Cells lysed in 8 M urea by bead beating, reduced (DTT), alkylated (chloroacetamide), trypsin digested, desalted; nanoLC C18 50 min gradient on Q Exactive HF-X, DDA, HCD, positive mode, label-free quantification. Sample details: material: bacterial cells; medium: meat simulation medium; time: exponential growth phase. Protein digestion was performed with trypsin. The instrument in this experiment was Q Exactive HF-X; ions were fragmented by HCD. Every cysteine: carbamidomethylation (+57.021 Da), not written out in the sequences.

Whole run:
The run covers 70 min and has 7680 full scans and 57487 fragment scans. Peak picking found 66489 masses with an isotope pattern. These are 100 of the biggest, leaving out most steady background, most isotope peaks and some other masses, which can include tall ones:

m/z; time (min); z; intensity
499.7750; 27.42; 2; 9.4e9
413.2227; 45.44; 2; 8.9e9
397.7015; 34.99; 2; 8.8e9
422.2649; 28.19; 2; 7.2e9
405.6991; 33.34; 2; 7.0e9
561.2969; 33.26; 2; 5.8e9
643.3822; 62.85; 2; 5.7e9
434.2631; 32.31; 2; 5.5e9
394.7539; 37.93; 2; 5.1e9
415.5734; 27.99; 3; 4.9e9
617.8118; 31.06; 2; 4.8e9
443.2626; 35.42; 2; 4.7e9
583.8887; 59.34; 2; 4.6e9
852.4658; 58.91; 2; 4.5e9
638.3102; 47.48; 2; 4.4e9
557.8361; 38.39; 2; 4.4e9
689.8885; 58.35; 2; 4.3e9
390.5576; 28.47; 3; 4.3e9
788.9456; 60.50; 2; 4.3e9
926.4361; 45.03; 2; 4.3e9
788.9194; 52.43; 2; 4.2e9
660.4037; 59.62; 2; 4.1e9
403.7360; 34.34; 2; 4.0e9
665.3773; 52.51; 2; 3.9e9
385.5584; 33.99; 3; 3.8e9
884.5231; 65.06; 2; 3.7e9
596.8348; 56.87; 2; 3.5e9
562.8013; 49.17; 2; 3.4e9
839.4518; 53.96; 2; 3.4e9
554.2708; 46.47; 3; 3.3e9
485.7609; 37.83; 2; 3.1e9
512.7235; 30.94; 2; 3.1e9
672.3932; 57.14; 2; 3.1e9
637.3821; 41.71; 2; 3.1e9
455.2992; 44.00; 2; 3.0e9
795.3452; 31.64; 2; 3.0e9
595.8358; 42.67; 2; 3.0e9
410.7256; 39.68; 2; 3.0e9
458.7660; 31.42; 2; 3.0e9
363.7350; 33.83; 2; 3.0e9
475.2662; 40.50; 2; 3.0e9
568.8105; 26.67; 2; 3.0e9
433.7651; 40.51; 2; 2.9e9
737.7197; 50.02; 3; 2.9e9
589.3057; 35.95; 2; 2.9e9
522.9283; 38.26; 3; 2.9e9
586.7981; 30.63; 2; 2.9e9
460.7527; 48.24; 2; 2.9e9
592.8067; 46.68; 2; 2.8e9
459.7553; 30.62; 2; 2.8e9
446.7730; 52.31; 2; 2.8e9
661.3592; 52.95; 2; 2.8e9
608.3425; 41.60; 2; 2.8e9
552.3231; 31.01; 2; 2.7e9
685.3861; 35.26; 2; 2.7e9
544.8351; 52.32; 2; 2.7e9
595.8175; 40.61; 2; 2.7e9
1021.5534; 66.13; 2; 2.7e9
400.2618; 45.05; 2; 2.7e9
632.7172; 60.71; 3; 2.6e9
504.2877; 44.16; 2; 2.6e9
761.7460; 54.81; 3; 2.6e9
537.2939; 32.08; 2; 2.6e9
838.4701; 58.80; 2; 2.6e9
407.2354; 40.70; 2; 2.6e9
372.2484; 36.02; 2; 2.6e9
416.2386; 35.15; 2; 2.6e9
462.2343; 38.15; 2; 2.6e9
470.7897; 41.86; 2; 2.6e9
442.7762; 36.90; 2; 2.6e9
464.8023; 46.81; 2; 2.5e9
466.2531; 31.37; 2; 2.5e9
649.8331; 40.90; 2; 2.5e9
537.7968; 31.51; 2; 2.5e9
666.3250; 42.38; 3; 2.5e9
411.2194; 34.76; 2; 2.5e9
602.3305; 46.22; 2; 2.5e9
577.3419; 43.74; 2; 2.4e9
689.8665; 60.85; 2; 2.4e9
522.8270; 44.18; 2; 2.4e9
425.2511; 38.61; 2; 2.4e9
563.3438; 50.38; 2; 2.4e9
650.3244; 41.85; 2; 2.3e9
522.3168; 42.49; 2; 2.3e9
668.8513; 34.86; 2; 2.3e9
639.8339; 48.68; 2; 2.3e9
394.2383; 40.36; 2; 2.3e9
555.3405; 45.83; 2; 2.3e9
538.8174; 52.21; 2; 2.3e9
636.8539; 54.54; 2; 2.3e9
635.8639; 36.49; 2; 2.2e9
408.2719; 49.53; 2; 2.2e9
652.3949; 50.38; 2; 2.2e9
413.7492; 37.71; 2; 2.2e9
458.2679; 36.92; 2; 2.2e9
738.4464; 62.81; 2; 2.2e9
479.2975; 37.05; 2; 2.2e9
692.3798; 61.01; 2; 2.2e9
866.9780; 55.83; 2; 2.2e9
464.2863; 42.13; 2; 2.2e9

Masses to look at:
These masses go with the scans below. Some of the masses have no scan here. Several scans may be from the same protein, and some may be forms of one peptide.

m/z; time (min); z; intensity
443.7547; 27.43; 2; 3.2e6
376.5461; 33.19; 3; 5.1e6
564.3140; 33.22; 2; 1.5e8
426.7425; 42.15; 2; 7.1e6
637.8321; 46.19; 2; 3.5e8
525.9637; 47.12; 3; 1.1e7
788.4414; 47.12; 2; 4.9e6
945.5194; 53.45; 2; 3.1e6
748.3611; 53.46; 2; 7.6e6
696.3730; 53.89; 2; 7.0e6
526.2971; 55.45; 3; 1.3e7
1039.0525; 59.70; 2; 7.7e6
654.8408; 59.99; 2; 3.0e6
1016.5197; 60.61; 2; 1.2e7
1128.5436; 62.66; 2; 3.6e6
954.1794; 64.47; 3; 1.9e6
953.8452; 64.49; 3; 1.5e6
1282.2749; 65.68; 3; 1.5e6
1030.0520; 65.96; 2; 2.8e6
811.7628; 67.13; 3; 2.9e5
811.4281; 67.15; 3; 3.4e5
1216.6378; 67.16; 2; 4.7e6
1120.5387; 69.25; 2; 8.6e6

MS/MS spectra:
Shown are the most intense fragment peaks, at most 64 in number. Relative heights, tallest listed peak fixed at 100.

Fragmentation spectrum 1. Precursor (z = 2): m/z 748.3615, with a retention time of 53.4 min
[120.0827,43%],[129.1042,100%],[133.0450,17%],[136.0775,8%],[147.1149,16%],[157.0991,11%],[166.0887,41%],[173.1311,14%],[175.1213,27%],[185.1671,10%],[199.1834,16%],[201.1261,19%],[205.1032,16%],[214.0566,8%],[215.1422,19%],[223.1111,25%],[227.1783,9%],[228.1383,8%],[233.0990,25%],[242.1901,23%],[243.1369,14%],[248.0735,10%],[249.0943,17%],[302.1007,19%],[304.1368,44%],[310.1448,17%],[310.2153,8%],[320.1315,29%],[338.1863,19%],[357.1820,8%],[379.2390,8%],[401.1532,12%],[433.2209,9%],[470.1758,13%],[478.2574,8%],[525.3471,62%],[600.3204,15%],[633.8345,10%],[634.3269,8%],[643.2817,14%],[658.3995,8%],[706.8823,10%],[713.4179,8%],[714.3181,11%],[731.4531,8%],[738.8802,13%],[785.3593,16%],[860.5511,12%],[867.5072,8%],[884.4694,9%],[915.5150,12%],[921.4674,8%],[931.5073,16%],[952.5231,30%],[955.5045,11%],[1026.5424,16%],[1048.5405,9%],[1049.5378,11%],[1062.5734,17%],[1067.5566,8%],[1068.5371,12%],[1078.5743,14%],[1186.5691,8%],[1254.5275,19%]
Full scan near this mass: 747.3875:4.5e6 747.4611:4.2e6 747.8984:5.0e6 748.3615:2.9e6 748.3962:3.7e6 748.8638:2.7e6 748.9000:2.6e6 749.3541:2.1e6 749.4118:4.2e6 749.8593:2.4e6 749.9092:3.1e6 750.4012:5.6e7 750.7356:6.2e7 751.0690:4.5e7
Candidate sequences:
- KIPGMDLEAACSGF, 99%
Identified fragments: imm(F) 120.0827, imm(C(cam)) 133.0450, y_1 166.0887, y_2 223.1111, b_2 242.1901, y_3 310.1448, b_4-NH3 379.2390, int. PGMD 401.1532, y_4 470.1758, b_9²⁺ 478.2574, int. PGMDLE 643.2817, b_8 884.4694, b_9 955.5045, b_10 1026.5424, b_11 1186.5691, y_12 1254.5275

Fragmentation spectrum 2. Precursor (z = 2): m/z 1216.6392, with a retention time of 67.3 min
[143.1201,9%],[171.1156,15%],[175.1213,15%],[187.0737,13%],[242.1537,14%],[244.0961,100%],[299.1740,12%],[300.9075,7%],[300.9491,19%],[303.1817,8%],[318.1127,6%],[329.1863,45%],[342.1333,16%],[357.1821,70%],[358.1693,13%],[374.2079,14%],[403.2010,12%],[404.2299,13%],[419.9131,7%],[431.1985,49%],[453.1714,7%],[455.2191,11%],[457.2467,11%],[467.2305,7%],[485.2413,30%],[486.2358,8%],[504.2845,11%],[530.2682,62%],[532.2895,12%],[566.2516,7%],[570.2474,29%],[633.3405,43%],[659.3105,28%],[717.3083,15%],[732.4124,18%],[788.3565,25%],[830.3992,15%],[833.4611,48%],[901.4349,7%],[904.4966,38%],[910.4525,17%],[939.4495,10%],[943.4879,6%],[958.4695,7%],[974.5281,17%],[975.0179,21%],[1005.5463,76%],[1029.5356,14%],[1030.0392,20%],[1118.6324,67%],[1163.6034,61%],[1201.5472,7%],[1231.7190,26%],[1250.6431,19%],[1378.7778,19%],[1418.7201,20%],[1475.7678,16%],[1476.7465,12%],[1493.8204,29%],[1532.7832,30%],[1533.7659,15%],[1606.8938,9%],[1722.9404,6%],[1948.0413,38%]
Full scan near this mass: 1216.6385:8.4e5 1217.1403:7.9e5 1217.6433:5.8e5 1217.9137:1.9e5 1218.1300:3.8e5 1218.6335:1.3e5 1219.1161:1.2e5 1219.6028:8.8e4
Candidate sequences:
- DAGLQPEDIDFIITATVTQTQR, 99%
Identified fragments: int. GL-CO 143.1201, int. GL 171.1156, y_1 175.1213, b_2 187.0737, int. LQ 242.1537, b_3 244.0961, int. GLQ 299.1740, y_2 303.1817, a_4 329.1863, int. PED 342.1333, b_4 357.1821, y_3 404.2299, int. PEDI 455.2191, a_5 457.2467, b_5-H2O 467.2305, b_5 485.2413, y_4 532.2895, int. PEDID 570.2474, y_5 633.3405, y_6 732.4124, y_7 833.4611, y_8 904.4966, b_9 939.4495, y_17²⁺ 974.5281, y_9 1005.5463, y_18-H2O²⁺ 1029.5356, y_18-NH3²⁺ 1030.0392, y_10 1118.6324, b_11 1201.5472, y_11 1231.7190, y_12 1378.7778, y_13 1493.8204, y_14 1606.8938, y_17 1948.0413

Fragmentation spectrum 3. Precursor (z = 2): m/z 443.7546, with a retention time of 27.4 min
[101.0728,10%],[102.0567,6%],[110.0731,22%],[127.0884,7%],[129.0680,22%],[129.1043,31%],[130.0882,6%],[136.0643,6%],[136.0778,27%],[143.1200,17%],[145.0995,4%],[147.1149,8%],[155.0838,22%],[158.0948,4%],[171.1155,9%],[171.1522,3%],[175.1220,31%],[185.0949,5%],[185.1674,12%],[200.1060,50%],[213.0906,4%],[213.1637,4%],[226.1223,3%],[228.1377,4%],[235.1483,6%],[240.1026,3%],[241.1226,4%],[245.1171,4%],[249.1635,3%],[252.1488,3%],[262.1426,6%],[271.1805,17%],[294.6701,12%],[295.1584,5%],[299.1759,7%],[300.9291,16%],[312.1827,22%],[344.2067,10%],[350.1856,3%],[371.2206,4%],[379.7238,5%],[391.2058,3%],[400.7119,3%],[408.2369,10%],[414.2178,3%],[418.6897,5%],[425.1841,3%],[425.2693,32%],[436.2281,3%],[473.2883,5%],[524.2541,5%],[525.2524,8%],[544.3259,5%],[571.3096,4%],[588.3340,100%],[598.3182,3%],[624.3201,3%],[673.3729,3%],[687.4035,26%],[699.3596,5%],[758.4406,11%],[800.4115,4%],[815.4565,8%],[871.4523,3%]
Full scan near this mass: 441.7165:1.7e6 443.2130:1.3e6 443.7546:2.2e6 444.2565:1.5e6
Candidate sequences:
- AGAVYIHR, 99%
Identified fragments: a_2 101.0728, imm(H) 110.0731, b_2 129.0680, imm(Y) 136.0778, int. AV-CO 143.1200, y_1-NH3 158.0948, int. AV 171.1155, y_1 175.1220, b_3 200.1060, int. GAV 228.1377, a_4 271.1805, y_4²⁺ 294.6701, y_2-NH3 295.1584, b_4 299.1759, y_2 312.1827, y_5²⁺ 344.2067, y_6²⁺ 379.7238, int. GAVY 391.2058, y_7²⁺ 408.2369, int. YIH 414.2178, y_3 425.2693, y_4-NH3 571.3096, y_4 588.3340, y_5 687.4035, y_6 758.4406, y_7 815.4565

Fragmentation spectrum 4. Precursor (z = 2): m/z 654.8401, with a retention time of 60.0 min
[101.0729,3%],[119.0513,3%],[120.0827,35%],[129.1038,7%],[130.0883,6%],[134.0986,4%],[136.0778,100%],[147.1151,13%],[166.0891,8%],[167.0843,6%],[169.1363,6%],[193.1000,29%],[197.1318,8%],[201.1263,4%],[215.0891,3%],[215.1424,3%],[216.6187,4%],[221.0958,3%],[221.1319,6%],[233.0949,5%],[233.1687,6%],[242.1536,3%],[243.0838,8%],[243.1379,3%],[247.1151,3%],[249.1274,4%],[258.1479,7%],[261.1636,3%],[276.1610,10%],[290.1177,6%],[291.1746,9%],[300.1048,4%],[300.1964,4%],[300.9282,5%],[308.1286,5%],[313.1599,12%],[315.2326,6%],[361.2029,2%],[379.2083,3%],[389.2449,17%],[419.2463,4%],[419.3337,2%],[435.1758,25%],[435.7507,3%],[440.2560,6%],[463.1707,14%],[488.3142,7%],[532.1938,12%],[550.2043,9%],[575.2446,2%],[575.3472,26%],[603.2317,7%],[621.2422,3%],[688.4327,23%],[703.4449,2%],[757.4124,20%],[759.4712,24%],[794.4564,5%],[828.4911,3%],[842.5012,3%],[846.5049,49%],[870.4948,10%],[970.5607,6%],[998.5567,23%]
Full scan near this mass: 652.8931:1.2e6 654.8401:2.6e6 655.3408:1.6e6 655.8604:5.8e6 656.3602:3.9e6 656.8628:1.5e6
Candidate sequences:
- (pyro)-QMGYSALSVLEK, 99%
Identified fragments: imm(Q) 101.0729, y_1-H2O 129.1038, y_1-NH3 130.0883, imm(Y) 136.0778, y_1 147.1151, int. GY-CO 193.1000, int. LS 201.1263, a_2 215.0891, int. LE-CO 215.1424, int. GY 221.0958, b_2 243.0838, int. LE 243.1379, y_2-H2O 258.1479, y_2 276.1610, int. GYS-H2O 290.1177, b_3 300.1048, int. LSV 300.1964, int. GYS 308.1286, y_3 389.2449, a_4 435.1758, b_4 463.1707, y_4 488.3142, b_5-H2O 532.1938, b_5 550.2043, y_5 575.3472, b_6-H2O 603.2317, b_6 621.2422, y_6 688.4327, y_7 759.4712, y_8-H2O 828.4911, y_8 846.5049

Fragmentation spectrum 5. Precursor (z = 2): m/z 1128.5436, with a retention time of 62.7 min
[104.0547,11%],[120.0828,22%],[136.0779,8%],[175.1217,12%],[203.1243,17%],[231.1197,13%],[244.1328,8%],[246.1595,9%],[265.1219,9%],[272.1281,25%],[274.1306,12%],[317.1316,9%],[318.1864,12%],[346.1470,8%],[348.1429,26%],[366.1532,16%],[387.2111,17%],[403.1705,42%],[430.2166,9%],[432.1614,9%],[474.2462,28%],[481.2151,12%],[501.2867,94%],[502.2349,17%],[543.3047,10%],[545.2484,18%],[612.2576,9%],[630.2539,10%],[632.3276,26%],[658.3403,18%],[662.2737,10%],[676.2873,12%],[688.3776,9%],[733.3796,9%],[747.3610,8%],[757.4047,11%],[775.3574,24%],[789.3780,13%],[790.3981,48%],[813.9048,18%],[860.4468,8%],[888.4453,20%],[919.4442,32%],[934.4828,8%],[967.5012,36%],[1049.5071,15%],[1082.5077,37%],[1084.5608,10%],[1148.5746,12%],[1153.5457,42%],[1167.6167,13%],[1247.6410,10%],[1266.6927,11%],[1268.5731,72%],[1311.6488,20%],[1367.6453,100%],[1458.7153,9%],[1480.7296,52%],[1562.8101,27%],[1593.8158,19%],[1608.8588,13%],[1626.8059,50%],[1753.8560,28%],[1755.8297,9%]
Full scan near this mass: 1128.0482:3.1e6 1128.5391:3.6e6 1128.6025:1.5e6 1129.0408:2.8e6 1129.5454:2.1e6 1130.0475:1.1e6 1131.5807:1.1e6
Candidate sequences:
- MSFYTPAFYVDM(ox)VELAEAR, 99%
Identified fragments: imm(M) 104.0547, imm(F) 120.0828, imm(Y) 136.0779, y_1 175.1217, y_2 246.1595, b_3-H2O 348.1429, b_3 366.1532, b_5-H2O 612.2576, y_6 688.3776, y_14²⁺ 813.9048, y_8 934.4828, y_9 1049.5071, y_10 1148.5746, y_11-CH4SO 1247.6410, y_11 1311.6488, y_12 1458.7153, y_14-CH4SO 1562.8101, y_14 1626.8059
Looks chimeric with: MVDGVCLIVDAYEGTMPQTR (2+, m/z 1128.03): b_2 231.1197, b_3 346.1470, b_4 403.1705, y_4 501.2867, y_5 632.3276, b_6 662.2737, y_6 733.3796, b_7 775.3574, y_7 790.3981, b_8 888.4453, y_8 919.4442, y_9 1082.5077, y_10 1153.5457, y_11 1268.5731, y_12 1367.6453, y_13 1480.7296, y_14 1593.8158, y_15 1753.8560

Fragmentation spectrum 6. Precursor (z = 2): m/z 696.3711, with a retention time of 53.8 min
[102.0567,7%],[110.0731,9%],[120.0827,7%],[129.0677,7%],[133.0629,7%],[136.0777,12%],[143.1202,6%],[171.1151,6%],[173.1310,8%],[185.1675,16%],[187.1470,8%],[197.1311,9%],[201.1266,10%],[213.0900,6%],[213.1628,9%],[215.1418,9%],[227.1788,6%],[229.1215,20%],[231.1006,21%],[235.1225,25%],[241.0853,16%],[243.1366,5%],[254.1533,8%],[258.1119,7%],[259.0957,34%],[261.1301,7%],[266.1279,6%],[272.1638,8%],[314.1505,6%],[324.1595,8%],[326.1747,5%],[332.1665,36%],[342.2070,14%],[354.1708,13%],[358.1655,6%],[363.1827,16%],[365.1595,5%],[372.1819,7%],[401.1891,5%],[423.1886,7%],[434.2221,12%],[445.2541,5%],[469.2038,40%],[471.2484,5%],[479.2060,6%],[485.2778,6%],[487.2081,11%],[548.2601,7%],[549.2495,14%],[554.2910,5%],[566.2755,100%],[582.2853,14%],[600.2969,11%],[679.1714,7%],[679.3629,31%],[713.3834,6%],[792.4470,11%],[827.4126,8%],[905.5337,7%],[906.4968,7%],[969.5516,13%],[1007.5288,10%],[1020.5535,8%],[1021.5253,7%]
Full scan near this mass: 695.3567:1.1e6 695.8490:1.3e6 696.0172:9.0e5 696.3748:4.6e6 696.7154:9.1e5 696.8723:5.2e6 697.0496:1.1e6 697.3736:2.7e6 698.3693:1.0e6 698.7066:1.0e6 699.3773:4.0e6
Candidate sequences:
- EELDLLIPHQAN, 99%
Identified fragments: a_1 102.0567, imm(H) 110.0731, y_1 133.0629, int. LD-CO 201.1266, int. EL-CO 215.1418, int. LL 227.1788, int. LD 229.1215, a_2 231.1006, int. PH 235.1225, b_2-H2O 241.0853, int. EL 243.1366, b_2 259.0957, int. HQ 266.1279, y_3-H2O 314.1505, int. LDL 342.2070, b_3-H2O 354.1708, int. ELD 358.1655, int. PHQ 363.1827, b_3 372.1819, int. PHQA 434.2221, b_4-H2O 469.2038, int. ELDL 471.2484, b_4 487.2081, y_5-NH3 549.2495, y_5 566.2755, b_5-H2O 582.2853, b_5 600.2969, y_6 679.3629, b_6 713.3834, y_7 792.4470, y_8 905.5337, y_9 1020.5535

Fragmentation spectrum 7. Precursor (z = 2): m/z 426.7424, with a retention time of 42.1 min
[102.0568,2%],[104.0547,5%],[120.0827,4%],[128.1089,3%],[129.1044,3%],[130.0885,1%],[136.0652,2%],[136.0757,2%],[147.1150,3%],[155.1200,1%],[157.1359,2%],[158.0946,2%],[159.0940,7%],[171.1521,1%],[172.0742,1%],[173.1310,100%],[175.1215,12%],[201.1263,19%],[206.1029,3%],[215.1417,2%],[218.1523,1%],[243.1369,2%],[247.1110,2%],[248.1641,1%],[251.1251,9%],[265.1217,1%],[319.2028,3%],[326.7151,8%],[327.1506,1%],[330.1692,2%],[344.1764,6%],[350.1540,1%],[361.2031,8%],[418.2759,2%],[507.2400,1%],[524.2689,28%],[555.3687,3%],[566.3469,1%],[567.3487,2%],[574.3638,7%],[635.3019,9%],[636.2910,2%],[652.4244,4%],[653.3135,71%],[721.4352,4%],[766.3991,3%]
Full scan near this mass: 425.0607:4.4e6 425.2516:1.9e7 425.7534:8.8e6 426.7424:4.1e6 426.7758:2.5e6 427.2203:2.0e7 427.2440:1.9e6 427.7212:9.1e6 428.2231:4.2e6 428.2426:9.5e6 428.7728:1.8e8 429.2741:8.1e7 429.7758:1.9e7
Candidate sequences:
- MFGVVTAK, 85%
Identified fragments: imm(M) 104.0547, imm(F) 120.0827, y_1-H2O 129.1044, y_1-NH3 130.0885, y_1 147.1150, y_2-NH3 201.1263, y_2 218.1523, a_2 251.1251, y_3 319.2028, y_4 418.2759, y_6 574.3638, y_7 721.4352

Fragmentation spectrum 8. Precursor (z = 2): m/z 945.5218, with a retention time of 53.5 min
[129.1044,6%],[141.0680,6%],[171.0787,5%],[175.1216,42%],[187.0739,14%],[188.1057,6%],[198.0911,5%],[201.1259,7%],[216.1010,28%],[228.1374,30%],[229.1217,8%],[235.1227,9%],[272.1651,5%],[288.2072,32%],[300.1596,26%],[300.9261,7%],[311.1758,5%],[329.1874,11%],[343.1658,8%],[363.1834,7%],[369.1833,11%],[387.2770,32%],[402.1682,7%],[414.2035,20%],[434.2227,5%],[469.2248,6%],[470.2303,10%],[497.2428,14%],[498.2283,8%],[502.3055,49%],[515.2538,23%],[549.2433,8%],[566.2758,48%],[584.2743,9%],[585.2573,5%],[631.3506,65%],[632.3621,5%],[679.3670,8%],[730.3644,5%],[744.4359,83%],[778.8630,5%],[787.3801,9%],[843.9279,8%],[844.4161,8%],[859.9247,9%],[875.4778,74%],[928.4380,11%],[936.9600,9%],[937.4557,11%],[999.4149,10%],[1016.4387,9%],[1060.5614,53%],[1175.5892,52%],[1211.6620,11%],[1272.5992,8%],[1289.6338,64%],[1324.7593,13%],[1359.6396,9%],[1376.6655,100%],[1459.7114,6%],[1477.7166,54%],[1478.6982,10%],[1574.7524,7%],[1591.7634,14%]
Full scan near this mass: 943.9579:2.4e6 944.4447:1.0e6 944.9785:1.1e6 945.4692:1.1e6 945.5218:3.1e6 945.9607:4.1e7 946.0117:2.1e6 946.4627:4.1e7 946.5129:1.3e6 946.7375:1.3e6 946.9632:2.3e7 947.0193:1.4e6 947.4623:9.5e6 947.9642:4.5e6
Candidate sequences: no peptide assigned

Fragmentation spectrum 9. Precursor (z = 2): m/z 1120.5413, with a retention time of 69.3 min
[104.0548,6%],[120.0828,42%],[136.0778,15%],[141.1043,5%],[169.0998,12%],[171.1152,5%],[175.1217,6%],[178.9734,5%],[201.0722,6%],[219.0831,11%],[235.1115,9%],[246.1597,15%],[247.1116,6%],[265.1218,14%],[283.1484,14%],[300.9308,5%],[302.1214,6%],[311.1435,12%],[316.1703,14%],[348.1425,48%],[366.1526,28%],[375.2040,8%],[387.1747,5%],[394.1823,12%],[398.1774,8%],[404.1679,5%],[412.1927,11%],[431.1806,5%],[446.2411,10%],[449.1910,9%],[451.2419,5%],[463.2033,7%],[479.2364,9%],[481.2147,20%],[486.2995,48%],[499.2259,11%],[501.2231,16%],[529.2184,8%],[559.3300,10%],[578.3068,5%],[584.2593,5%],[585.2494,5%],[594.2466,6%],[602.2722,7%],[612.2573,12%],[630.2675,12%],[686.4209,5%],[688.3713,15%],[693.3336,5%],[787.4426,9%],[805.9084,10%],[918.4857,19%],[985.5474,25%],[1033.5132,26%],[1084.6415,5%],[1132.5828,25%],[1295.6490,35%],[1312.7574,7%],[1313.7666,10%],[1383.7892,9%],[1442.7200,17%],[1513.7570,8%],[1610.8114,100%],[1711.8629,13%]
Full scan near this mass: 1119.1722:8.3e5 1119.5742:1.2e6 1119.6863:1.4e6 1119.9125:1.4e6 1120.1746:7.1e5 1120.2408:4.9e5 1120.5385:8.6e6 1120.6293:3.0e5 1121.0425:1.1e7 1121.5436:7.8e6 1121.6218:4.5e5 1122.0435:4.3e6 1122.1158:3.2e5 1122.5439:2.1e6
Compared with scan 5, the neutral mass is about 16.00 Da lighter. Shared peaks include that scan's b_3, y_1, y_2 and y_6. Shifted by that mass: that scan's y_8 to 918.4857, y_9 to 1033.5132, y_10 to 1132.5828, y_11 to 1295.6490, y_12 to 1442.7200.
Candidate sequences:
- MSFYTPAFYVDMVELAEAR, 99%
Identified fragments: imm(M) 104.0548, imm(F) 120.0828, imm(Y) 136.0778, int. PA-CO 141.1043, int. PA 169.0998, y_1 175.1217, b_2-H2O 201.0722, b_2 219.0831, int. SF 235.1115, y_2 246.1597, int. YT-H2O 247.1116, int. YT 265.1218, int. FY-CO 283.1484, int. FY 311.1435, int. PAF 316.1703, b_3-H2O 348.1425, b_3 366.1526, y_3 375.2040, int. FYT-H2O 394.1823, int. SFY 398.1774, int. FYT 412.1927, y_4 446.2411, int. PAFY 479.2364, int. SFYT 499.2259, a_4 501.2231, b_4 529.2184, y_5 559.3300, int. PAFYV 578.3068, a_5 602.2722, b_5-H2O 612.2573, b_5 630.2675, y_6 688.3713, int. PAFYVD 693.3336, y_7 787.4426, y_14²⁺ 805.9084, y_8 918.4857, y_9 1033.5132, y_10 1132.5828, y_11 1295.6490, y_12 1442.7200, y_13 1513.7570, y_14 1610.8114, y_15 1711.8629
Looks chimeric with: VATPGMTSIADLVEGLSIPIEK (2+, m/z 1121.12): b_2 171.1152, y_4 486.2995, y_6 686.4209, y_10 1084.6415, y_12 1312.7574, y_13 1383.7892

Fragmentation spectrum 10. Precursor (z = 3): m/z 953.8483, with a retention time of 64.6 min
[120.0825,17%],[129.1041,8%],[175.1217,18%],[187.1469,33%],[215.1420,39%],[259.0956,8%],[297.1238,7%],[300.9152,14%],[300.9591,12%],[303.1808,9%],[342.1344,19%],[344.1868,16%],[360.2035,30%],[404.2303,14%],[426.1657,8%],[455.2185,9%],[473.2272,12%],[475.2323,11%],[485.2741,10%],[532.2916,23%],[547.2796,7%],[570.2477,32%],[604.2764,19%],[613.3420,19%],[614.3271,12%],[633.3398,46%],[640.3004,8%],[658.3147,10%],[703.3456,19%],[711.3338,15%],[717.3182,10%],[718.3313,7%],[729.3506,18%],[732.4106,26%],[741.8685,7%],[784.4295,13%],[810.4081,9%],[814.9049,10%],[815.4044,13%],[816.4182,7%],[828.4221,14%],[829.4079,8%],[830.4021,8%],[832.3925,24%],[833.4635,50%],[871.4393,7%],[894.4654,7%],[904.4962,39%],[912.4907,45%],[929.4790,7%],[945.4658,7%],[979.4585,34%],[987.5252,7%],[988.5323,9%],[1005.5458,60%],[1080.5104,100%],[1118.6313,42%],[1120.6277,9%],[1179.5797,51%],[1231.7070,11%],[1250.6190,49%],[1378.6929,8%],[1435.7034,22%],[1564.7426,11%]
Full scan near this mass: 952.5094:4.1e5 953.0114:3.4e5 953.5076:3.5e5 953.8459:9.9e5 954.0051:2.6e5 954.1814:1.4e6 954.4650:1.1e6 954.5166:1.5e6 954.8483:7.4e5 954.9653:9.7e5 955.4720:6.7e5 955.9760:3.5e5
Relative to scan 2, this peptide measures about 427.26 Da heavier. The peaks in common include scan 2's y_4, y_5, y_6, y_7, y_8, y_9, y_10 and y_11. Shifted by that mass: scan 2's b_2 to 614.3271 (b_6 here), b_4 to 784.4295 (b_8 here), b_5 to 912.4907 (b_9 here).
Candidate sequences:
- DAIKDAGLQPEDIDFIITATVTQTQR, 99%
Identified fragments: imm(F) 120.0825, y_1 175.1217, y_2 303.1808, int. PED 342.1344, y_3 404.2303, int. PEDI 455.2185, y_4 532.2916, int. PEDID 570.2477, b_6 614.3271, y_5 633.3398, int. PEDIDF 717.3182, y_6 732.4106, b_8 784.4295, b_15²⁺ 814.9049, b_15²⁺ M+1 815.4044, y_7 833.4635, b_16²⁺ 871.4393, y_8 904.4962, b_9 912.4907, y_9 1005.5458, y_10 1118.6313, y_11 1231.7070
Looks chimeric with: TLEEGQAVTFEVEDGQR (2+, m/z 954.47): b_2 215.1420, b_3 344.1868, y_3 360.2035, b_4 473.2272, y_4 475.2323, y_5 604.2764, b_6 658.3147, y_6 703.3456, b_7 729.3506, b_8 828.4221, y_7 832.3925, y_8 979.4585, y_9 1080.5104, y_10 1179.5797, y_11 1250.6190, y_13 1435.7034, y_14 1564.7426

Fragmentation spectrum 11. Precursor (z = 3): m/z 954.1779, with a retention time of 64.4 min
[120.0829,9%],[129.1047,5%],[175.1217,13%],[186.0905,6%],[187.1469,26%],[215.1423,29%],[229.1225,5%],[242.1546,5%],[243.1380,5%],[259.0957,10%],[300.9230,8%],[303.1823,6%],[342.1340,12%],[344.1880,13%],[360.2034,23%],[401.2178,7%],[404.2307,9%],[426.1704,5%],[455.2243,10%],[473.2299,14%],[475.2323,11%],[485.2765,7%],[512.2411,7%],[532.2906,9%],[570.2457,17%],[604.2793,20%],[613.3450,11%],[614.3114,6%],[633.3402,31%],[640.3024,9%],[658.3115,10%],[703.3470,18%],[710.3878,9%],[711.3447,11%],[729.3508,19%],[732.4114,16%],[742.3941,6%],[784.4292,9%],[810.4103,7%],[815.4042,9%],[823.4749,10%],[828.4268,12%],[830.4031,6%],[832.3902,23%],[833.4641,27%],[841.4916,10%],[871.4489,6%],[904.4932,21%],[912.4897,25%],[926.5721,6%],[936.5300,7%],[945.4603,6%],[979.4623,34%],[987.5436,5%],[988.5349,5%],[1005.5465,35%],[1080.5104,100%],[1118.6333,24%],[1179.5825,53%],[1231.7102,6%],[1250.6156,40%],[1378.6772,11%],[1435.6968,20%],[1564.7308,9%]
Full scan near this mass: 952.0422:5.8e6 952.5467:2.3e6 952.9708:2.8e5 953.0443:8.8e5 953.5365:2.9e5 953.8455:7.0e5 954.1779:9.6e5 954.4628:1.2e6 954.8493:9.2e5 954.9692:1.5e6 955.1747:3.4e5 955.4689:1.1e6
Candidate sequences:
- DAIKDAGLQPEDIDFIITATVTQTQR with an M+1 precursor, 99%
Identified fragments: imm(F) 120.0829, y_1 175.1217, int. AGL 242.1546, y_2 303.1823, int. PED 342.1340, y_3 404.2307, y_4 532.2906, int. PEDID 570.2457, y_5 633.3402, y_6 732.4114, b_8 784.4292, y_7 833.4641, b_16²⁺ 871.4489, y_8 904.4932, b_9 912.4897, y_9-H2O 987.5436, y_9 1005.5465, y_10 1118.6333, y_11 1231.7102

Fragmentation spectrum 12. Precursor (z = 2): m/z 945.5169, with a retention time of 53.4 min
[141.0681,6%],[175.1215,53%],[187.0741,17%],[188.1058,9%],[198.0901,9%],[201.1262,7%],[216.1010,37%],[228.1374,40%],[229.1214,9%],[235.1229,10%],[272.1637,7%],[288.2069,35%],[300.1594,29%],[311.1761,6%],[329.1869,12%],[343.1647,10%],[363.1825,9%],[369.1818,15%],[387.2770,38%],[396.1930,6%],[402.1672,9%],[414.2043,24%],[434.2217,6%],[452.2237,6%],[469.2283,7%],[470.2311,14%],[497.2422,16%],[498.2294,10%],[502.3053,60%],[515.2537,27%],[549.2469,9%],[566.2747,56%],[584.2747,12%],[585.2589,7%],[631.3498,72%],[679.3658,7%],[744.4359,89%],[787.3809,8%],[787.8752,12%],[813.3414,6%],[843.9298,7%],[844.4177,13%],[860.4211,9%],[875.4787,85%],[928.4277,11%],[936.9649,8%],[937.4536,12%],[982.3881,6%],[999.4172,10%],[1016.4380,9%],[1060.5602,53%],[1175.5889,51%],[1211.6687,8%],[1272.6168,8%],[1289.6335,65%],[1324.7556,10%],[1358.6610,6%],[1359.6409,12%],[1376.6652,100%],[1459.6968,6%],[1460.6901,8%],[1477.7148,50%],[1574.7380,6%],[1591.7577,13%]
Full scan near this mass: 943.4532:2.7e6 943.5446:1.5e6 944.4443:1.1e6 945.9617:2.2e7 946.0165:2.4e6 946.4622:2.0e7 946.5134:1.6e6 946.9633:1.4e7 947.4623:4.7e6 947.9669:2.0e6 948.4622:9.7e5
Candidate sequences:
- M(ox)GQAGTVLTLVNERDLR with an M+1 precursor, 20%
- AGIEKEELDLLIPHQAN, 15%
Identified fragments, taking the likeliest candidate: y_1 175.1215, y_2 288.2069, b_6-CH4SO 498.2294, y_10-NH3 1211.6687

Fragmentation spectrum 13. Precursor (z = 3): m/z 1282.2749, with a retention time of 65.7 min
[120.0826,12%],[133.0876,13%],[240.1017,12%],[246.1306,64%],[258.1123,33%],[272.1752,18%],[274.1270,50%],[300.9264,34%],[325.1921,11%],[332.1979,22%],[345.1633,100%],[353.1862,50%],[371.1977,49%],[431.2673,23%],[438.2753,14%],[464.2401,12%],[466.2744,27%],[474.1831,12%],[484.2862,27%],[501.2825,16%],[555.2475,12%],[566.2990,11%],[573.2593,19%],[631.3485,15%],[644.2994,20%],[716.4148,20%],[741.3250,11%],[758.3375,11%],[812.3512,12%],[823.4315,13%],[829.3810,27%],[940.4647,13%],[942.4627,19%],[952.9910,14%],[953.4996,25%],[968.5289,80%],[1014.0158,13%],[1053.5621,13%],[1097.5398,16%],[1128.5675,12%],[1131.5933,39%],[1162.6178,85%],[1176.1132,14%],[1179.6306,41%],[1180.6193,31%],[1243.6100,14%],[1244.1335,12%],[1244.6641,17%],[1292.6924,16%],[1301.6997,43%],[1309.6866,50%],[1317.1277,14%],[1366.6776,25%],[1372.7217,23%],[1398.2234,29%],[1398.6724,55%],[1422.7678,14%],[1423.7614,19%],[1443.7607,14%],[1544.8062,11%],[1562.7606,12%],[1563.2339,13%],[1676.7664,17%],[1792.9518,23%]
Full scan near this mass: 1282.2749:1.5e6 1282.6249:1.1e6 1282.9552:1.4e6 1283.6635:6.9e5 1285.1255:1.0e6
Candidate sequences:
- CLAFNNDNVYM(ox)TEDIMDFWRPLYSETAVVQ(deam)GK with an M+1 precursor, 30%
- CLAFNNDNVYM(ox)TEDIMDFWRPLYSETAVVQGK with an M+2 precursor, 20%
- CLAFNNDN(deam)VYM(ox)TEDIMDFWRPLYSETAVVQGK with an M+1 precursor, 15%
- CLAFNN(deam)DNVYM(ox)TEDIMDFWRPLYSETAVVQGK with an M+1 precursor, 5%
Identified fragments, taking the likeliest candidate: imm(F) 120.0826, a_2 246.1306, b_2 274.1270, int. LAF 332.1979, b_3 345.1633, y_16-NH3²⁺ 940.4647, y_19²⁺ 1128.5675, y_21²⁺ 1243.6100, y_12 1292.6924, y_22²⁺ 1317.1277, y_23²⁺ 1398.6724, y_26²⁺ 1562.7606, y_28²⁺ 1676.7664

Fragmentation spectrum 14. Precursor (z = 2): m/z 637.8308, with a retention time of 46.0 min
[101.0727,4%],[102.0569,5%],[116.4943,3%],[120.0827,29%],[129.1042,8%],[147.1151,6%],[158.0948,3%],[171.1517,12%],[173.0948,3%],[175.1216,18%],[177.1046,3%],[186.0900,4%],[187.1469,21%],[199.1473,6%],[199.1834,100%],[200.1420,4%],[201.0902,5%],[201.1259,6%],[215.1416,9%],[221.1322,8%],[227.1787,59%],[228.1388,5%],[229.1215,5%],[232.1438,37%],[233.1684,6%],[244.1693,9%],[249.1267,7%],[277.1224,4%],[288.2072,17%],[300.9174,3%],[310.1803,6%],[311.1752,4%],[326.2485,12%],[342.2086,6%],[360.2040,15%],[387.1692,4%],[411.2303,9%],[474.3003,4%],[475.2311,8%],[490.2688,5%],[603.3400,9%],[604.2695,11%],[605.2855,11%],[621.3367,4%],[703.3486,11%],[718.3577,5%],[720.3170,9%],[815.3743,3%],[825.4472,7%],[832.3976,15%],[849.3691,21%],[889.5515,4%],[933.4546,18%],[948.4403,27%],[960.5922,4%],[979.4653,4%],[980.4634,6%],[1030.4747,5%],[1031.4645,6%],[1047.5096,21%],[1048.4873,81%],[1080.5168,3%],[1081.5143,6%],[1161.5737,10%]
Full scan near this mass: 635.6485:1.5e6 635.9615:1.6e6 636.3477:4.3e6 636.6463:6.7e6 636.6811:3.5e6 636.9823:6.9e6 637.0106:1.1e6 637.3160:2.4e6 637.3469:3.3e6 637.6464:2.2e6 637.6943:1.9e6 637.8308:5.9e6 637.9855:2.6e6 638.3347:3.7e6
Candidate sequences:
- IIDTNDEWIR, 99%
Identified fragments: imm(E) 102.0569, y_1-NH3 158.0948, y_1 175.1216, a_2 199.1834, int. ID-CO 201.1259, b_2 227.1787, int. ID 229.1215, y_2 288.2072, b_3 342.2086, y_4 603.3400, y_5 718.3577, y_6-NH3 815.3743, y_6 832.3976, y_7 933.4546, y_8-H2O 1030.4747, y_8-NH3 1031.4645, y_8 1048.4873, y_9 1161.5737
Looks chimeric with: TLEEGQAVTFEVEDGQR (3+, m/z 636.65): b_2 215.1416, y_3 360.2040, y_4 475.2311, y_6 703.3486, y_8 979.4653, y_9 1080.5168

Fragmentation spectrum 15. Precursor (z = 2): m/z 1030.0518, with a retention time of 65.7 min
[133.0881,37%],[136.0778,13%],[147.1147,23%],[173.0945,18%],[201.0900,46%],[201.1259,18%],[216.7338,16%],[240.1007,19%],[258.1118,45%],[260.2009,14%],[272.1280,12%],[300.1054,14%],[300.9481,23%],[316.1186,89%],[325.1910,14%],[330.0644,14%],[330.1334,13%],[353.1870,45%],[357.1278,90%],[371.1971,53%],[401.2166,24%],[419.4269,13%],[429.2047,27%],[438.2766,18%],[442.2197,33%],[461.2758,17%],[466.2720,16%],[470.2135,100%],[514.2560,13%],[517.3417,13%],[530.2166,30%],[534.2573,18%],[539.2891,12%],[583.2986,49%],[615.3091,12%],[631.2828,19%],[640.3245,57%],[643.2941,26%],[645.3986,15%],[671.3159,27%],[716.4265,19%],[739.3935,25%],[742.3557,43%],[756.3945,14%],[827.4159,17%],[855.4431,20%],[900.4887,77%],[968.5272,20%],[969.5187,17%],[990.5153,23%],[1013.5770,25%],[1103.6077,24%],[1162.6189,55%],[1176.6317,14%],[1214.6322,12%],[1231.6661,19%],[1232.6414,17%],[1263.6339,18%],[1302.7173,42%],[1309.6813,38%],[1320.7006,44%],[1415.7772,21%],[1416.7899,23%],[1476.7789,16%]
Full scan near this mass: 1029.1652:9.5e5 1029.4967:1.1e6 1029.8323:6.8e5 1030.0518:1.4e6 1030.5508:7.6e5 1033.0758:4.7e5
Candidate sequences:
- MN(-nh3)AGILGVGSYIPDNIVTNK, 70%
Identified fragments: imm(Y) 136.0778, y_1 147.1147, b_3 300.1054, b_4 357.1278, a_5 442.2197, y_4 461.2758, b_5 470.2135, int. PDNIV 539.2891, b_6 583.2986, b_7 640.3245, b_8 739.3935, y_8 900.4887, y_9 1013.5770, y_10 1176.6317, y_12 1320.7006, y_14 1476.7789

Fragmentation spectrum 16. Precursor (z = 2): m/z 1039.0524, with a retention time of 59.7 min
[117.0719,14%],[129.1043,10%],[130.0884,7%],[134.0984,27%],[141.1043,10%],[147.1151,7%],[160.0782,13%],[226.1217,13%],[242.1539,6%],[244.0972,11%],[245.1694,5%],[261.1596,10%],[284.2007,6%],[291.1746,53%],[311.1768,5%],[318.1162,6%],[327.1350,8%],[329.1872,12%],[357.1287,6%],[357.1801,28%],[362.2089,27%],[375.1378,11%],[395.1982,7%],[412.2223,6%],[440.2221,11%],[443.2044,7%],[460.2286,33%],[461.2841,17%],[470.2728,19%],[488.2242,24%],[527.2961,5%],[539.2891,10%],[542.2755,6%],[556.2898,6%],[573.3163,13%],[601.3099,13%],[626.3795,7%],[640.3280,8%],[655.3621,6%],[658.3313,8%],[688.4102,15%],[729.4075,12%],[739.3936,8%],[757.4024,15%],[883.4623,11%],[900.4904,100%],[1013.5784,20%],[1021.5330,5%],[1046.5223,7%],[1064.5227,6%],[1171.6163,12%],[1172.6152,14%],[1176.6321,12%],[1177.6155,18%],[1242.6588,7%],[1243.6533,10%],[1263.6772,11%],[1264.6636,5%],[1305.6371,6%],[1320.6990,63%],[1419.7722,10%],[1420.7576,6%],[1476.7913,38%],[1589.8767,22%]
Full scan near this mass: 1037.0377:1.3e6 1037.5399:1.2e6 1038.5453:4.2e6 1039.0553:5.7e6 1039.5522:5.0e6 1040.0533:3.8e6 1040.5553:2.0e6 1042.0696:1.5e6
Candidate sequences:
- MN(deam)AGILGVGSYIPDNIVTNK, 98%
Identified fragments: y_1-H2O 129.1043, y_1-NH3 130.0884, y_1 147.1151, int. AGI 242.1539, int. N(deam)AG 244.0972, y_2 261.1596, int. GIL 284.2007, b_3 318.1162, int. PDN 327.1350, b_4-H2O 357.1287, int. N(deam)AGI 357.1801, y_3 362.2089, b_4 375.1378, int. IPDN 440.2221, a_5 460.2286, b_5 488.2242, int. PDNIV 539.2891, a_6 573.3163, b_6 601.3099, b_7-H2O 640.3280, b_7 658.3313, y_6 688.4102, a_8 729.4075, b_8-H2O 739.3936, b_8 757.4024, y_8-NH3 883.4623, y_8 900.4904, y_9 1013.5784, b_11-H2O 1046.5223, b_11 1064.5227, b_12 1177.6155, y_11 1263.6772, y_12 1320.6990, y_13 1419.7722, y_14 1476.7913, y_15 1589.8767

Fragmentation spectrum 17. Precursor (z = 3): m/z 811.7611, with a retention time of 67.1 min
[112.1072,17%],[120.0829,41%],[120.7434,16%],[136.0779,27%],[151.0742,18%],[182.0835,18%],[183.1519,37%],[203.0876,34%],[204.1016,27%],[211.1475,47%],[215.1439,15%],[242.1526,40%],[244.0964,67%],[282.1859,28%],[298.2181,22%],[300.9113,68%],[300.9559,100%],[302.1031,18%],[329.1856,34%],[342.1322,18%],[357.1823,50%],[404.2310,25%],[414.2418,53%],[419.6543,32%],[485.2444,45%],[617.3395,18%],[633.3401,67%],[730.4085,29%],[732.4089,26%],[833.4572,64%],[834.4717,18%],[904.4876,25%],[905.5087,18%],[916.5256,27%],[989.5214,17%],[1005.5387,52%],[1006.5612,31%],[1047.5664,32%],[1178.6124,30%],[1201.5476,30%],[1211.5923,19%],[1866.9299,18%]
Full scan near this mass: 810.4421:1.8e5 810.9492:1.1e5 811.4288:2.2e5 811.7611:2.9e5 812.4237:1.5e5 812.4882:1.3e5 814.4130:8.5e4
Candidate sequences:
- DAGLQPEDIDFIITATVTQTQR with an M+1 precursor, 90%
Identified fragments: imm(F) 120.0829, int. AGL 242.1526, b_3 244.0964, a_4 329.1856, int. PED 342.1322, b_4 357.1823, y_3 404.2310, b_5 485.2444, y_5 633.3401, y_6 732.4089, y_7 833.4572, y_8 904.4876, y_9 1005.5387, b_11 1201.5476

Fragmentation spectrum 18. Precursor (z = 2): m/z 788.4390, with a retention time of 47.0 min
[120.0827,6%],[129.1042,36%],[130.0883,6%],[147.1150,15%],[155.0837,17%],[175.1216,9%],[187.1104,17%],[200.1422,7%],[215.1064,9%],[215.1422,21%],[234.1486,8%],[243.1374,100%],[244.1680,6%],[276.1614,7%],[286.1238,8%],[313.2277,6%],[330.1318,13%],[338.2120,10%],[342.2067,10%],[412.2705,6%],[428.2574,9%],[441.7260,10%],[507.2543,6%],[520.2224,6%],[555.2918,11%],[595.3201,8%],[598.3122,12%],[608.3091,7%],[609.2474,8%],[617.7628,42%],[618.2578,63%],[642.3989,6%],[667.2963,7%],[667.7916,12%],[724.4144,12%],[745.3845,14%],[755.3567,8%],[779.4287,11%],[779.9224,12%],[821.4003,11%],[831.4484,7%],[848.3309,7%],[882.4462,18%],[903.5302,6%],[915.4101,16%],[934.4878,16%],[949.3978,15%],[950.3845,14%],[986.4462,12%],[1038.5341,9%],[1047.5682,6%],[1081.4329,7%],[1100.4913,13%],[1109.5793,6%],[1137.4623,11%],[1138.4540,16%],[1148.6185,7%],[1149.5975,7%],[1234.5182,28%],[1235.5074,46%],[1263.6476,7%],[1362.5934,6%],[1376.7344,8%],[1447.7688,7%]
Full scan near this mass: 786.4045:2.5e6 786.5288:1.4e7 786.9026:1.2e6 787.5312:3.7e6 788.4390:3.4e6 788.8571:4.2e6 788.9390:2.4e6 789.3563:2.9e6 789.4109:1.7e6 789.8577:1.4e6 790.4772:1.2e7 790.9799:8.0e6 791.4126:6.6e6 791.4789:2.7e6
Candidate sequences:
- KALDTIITTVDEEK, 99%
Identified fragments: y_1-H2O 129.1042, y_1-NH3 130.0883, y_1 147.1150, b_2 200.1422, y_2 276.1614, b_3 313.2277, b_4 428.2574, p-H2O²⁺ 779.4287, p-NH3²⁺ 779.9224, y_7 821.4003, y_8 934.4878, y_9 1047.5682, y_10 1148.6185, y_11 1263.6476, y_12 1376.7344, y_13 1447.7688

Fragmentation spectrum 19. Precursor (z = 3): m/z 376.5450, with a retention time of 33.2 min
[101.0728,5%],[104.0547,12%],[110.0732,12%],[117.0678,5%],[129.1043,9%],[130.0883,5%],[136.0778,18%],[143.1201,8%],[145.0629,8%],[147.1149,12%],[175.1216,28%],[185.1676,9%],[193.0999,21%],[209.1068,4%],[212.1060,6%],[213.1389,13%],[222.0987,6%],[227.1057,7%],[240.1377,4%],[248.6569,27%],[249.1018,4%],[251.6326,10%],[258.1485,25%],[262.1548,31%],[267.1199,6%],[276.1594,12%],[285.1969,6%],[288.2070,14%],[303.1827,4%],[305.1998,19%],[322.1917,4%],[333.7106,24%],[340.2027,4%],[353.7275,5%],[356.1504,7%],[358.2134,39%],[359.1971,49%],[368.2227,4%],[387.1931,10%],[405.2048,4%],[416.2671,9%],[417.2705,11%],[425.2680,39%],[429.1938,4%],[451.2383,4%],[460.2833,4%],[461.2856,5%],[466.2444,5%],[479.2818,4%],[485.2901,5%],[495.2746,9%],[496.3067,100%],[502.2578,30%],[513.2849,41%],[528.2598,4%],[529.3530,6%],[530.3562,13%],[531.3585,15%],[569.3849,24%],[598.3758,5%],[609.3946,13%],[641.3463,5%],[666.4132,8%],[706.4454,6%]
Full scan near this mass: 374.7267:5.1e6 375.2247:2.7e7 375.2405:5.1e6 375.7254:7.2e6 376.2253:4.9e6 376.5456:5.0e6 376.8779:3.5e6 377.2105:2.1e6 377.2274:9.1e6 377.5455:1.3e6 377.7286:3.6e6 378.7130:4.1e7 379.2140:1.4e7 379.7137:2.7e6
Candidate sequences:
- ERLNLPEEK, 99%
Identified fragments: y_1-H2O 129.1043, y_1-NH3 130.0883, y_1 147.1149, y_4²⁺ 251.6326, y_2-H2O 258.1485, y_2 276.1594, y_3-H2O 387.1931, y_3 405.2048, a_4 485.2901, b_4-H2O 495.2746, y_4 502.2578, b_4 513.2849

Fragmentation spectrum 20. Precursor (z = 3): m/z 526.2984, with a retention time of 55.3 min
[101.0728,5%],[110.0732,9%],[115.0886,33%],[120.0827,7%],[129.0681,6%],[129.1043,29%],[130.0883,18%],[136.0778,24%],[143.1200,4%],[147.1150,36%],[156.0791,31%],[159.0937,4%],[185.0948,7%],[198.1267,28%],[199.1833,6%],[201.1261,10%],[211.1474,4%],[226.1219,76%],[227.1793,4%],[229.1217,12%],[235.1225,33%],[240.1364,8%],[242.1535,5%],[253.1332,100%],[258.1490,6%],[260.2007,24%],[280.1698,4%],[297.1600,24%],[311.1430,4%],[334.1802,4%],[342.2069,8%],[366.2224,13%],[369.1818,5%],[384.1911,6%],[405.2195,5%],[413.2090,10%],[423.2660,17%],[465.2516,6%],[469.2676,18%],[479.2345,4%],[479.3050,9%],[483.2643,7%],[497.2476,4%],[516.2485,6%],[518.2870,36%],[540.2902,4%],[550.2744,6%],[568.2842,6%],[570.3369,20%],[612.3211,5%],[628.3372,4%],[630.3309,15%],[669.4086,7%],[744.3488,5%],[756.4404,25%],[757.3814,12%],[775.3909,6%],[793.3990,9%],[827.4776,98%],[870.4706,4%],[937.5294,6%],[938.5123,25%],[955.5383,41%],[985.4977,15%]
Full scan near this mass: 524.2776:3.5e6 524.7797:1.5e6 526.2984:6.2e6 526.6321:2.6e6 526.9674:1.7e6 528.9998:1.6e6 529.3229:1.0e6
Candidate sequences:
- AGIEKEELDLLIPH, 99%
Identified fragments: a_2 101.0728, imm(H) 110.0732, b_2 129.0681, y_1 156.0791, y_2-H2O 235.1225, b_3 242.1535, y_2 253.1332, y_3 366.2224, y_4 479.3050, b_6 628.3372, b_7 757.3814, b_8 870.4706, b_9 985.4977

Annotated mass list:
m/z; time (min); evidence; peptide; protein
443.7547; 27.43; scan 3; AGAVYIHR; mvaS
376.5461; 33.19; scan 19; ERLNLPEEK; fabH
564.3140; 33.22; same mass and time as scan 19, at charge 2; ERLNLPEEK; fabH
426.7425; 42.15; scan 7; MFGVVTAK; fabH
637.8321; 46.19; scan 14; IIDTNDEWIR; fabH
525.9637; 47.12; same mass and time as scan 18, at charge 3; KALDTIITTVDEEK; mvaS
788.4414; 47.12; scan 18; KALDTIITTVDEEK; mvaS
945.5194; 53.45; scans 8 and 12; M(ox)GQAGTVLTLVNERDLR with an M+1 precursor (only a guess); -
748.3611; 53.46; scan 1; KIPGMDLEAACSGF; fabH
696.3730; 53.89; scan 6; EELDLLIPHQAN; fabH
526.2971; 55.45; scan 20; AGIEKEELDLLIPH; fabH
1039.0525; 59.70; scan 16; MN(deam)AGILGVGSYIPDNIVTNK; fabH
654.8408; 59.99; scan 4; (pyro)-QMGYSALSVLEK; fabH
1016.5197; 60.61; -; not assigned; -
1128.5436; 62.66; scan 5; MSFYTPAFYVDM(ox)VELAEAR; mvaS
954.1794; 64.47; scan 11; DAIKDAGLQPEDIDFIITATVTQTQR with an M+1 precursor; fabH
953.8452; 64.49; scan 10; DAIKDAGLQPEDIDFIITATVTQTQR; fabH
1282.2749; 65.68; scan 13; CLAFNNDNVYM(ox)TEDIMDFWRPLYSETAVVQ(deam)GK with an M+1 precursor (only a guess); mvaS, if the peptide is right
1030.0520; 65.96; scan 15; MN(-nh3)AGILGVGSYIPDNIVTNK (uncertain); fabH, if the peptide is right
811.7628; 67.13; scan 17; DAGLQPEDIDFIITATVTQTQR with an M+1 precursor; fabH
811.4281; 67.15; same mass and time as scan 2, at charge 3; DAGLQPEDIDFIITATVTQTQR; fabH
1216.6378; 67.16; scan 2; DAGLQPEDIDFIITATVTQTQR; fabH
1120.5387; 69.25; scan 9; MSFYTPAFYVDMVELAEAR; mvaS

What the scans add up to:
- Scans 1, 2, 4, 6, 7, 10, 11, 14, 16, 17, 19 and 20: 10 peptides of Beta-ketoacyl-[acyl-carrier-protein] synthase III (fabH, A0A1D2KCR8). These scans cover residues 1-20, 25-34, 61-86, 102-123, 212-240 and 249-257 of its 312 residues. Scan 15 may belong here too.
- Scans 3, 5, 9 and 18: 3 peptides of Hydroxymethylglutaryl-CoA synthase (mvaS, A0A1D2L756). These scans cover residues 8-26, 87-94 and 242-255 of its 388 residues. Scan 13 may belong here too.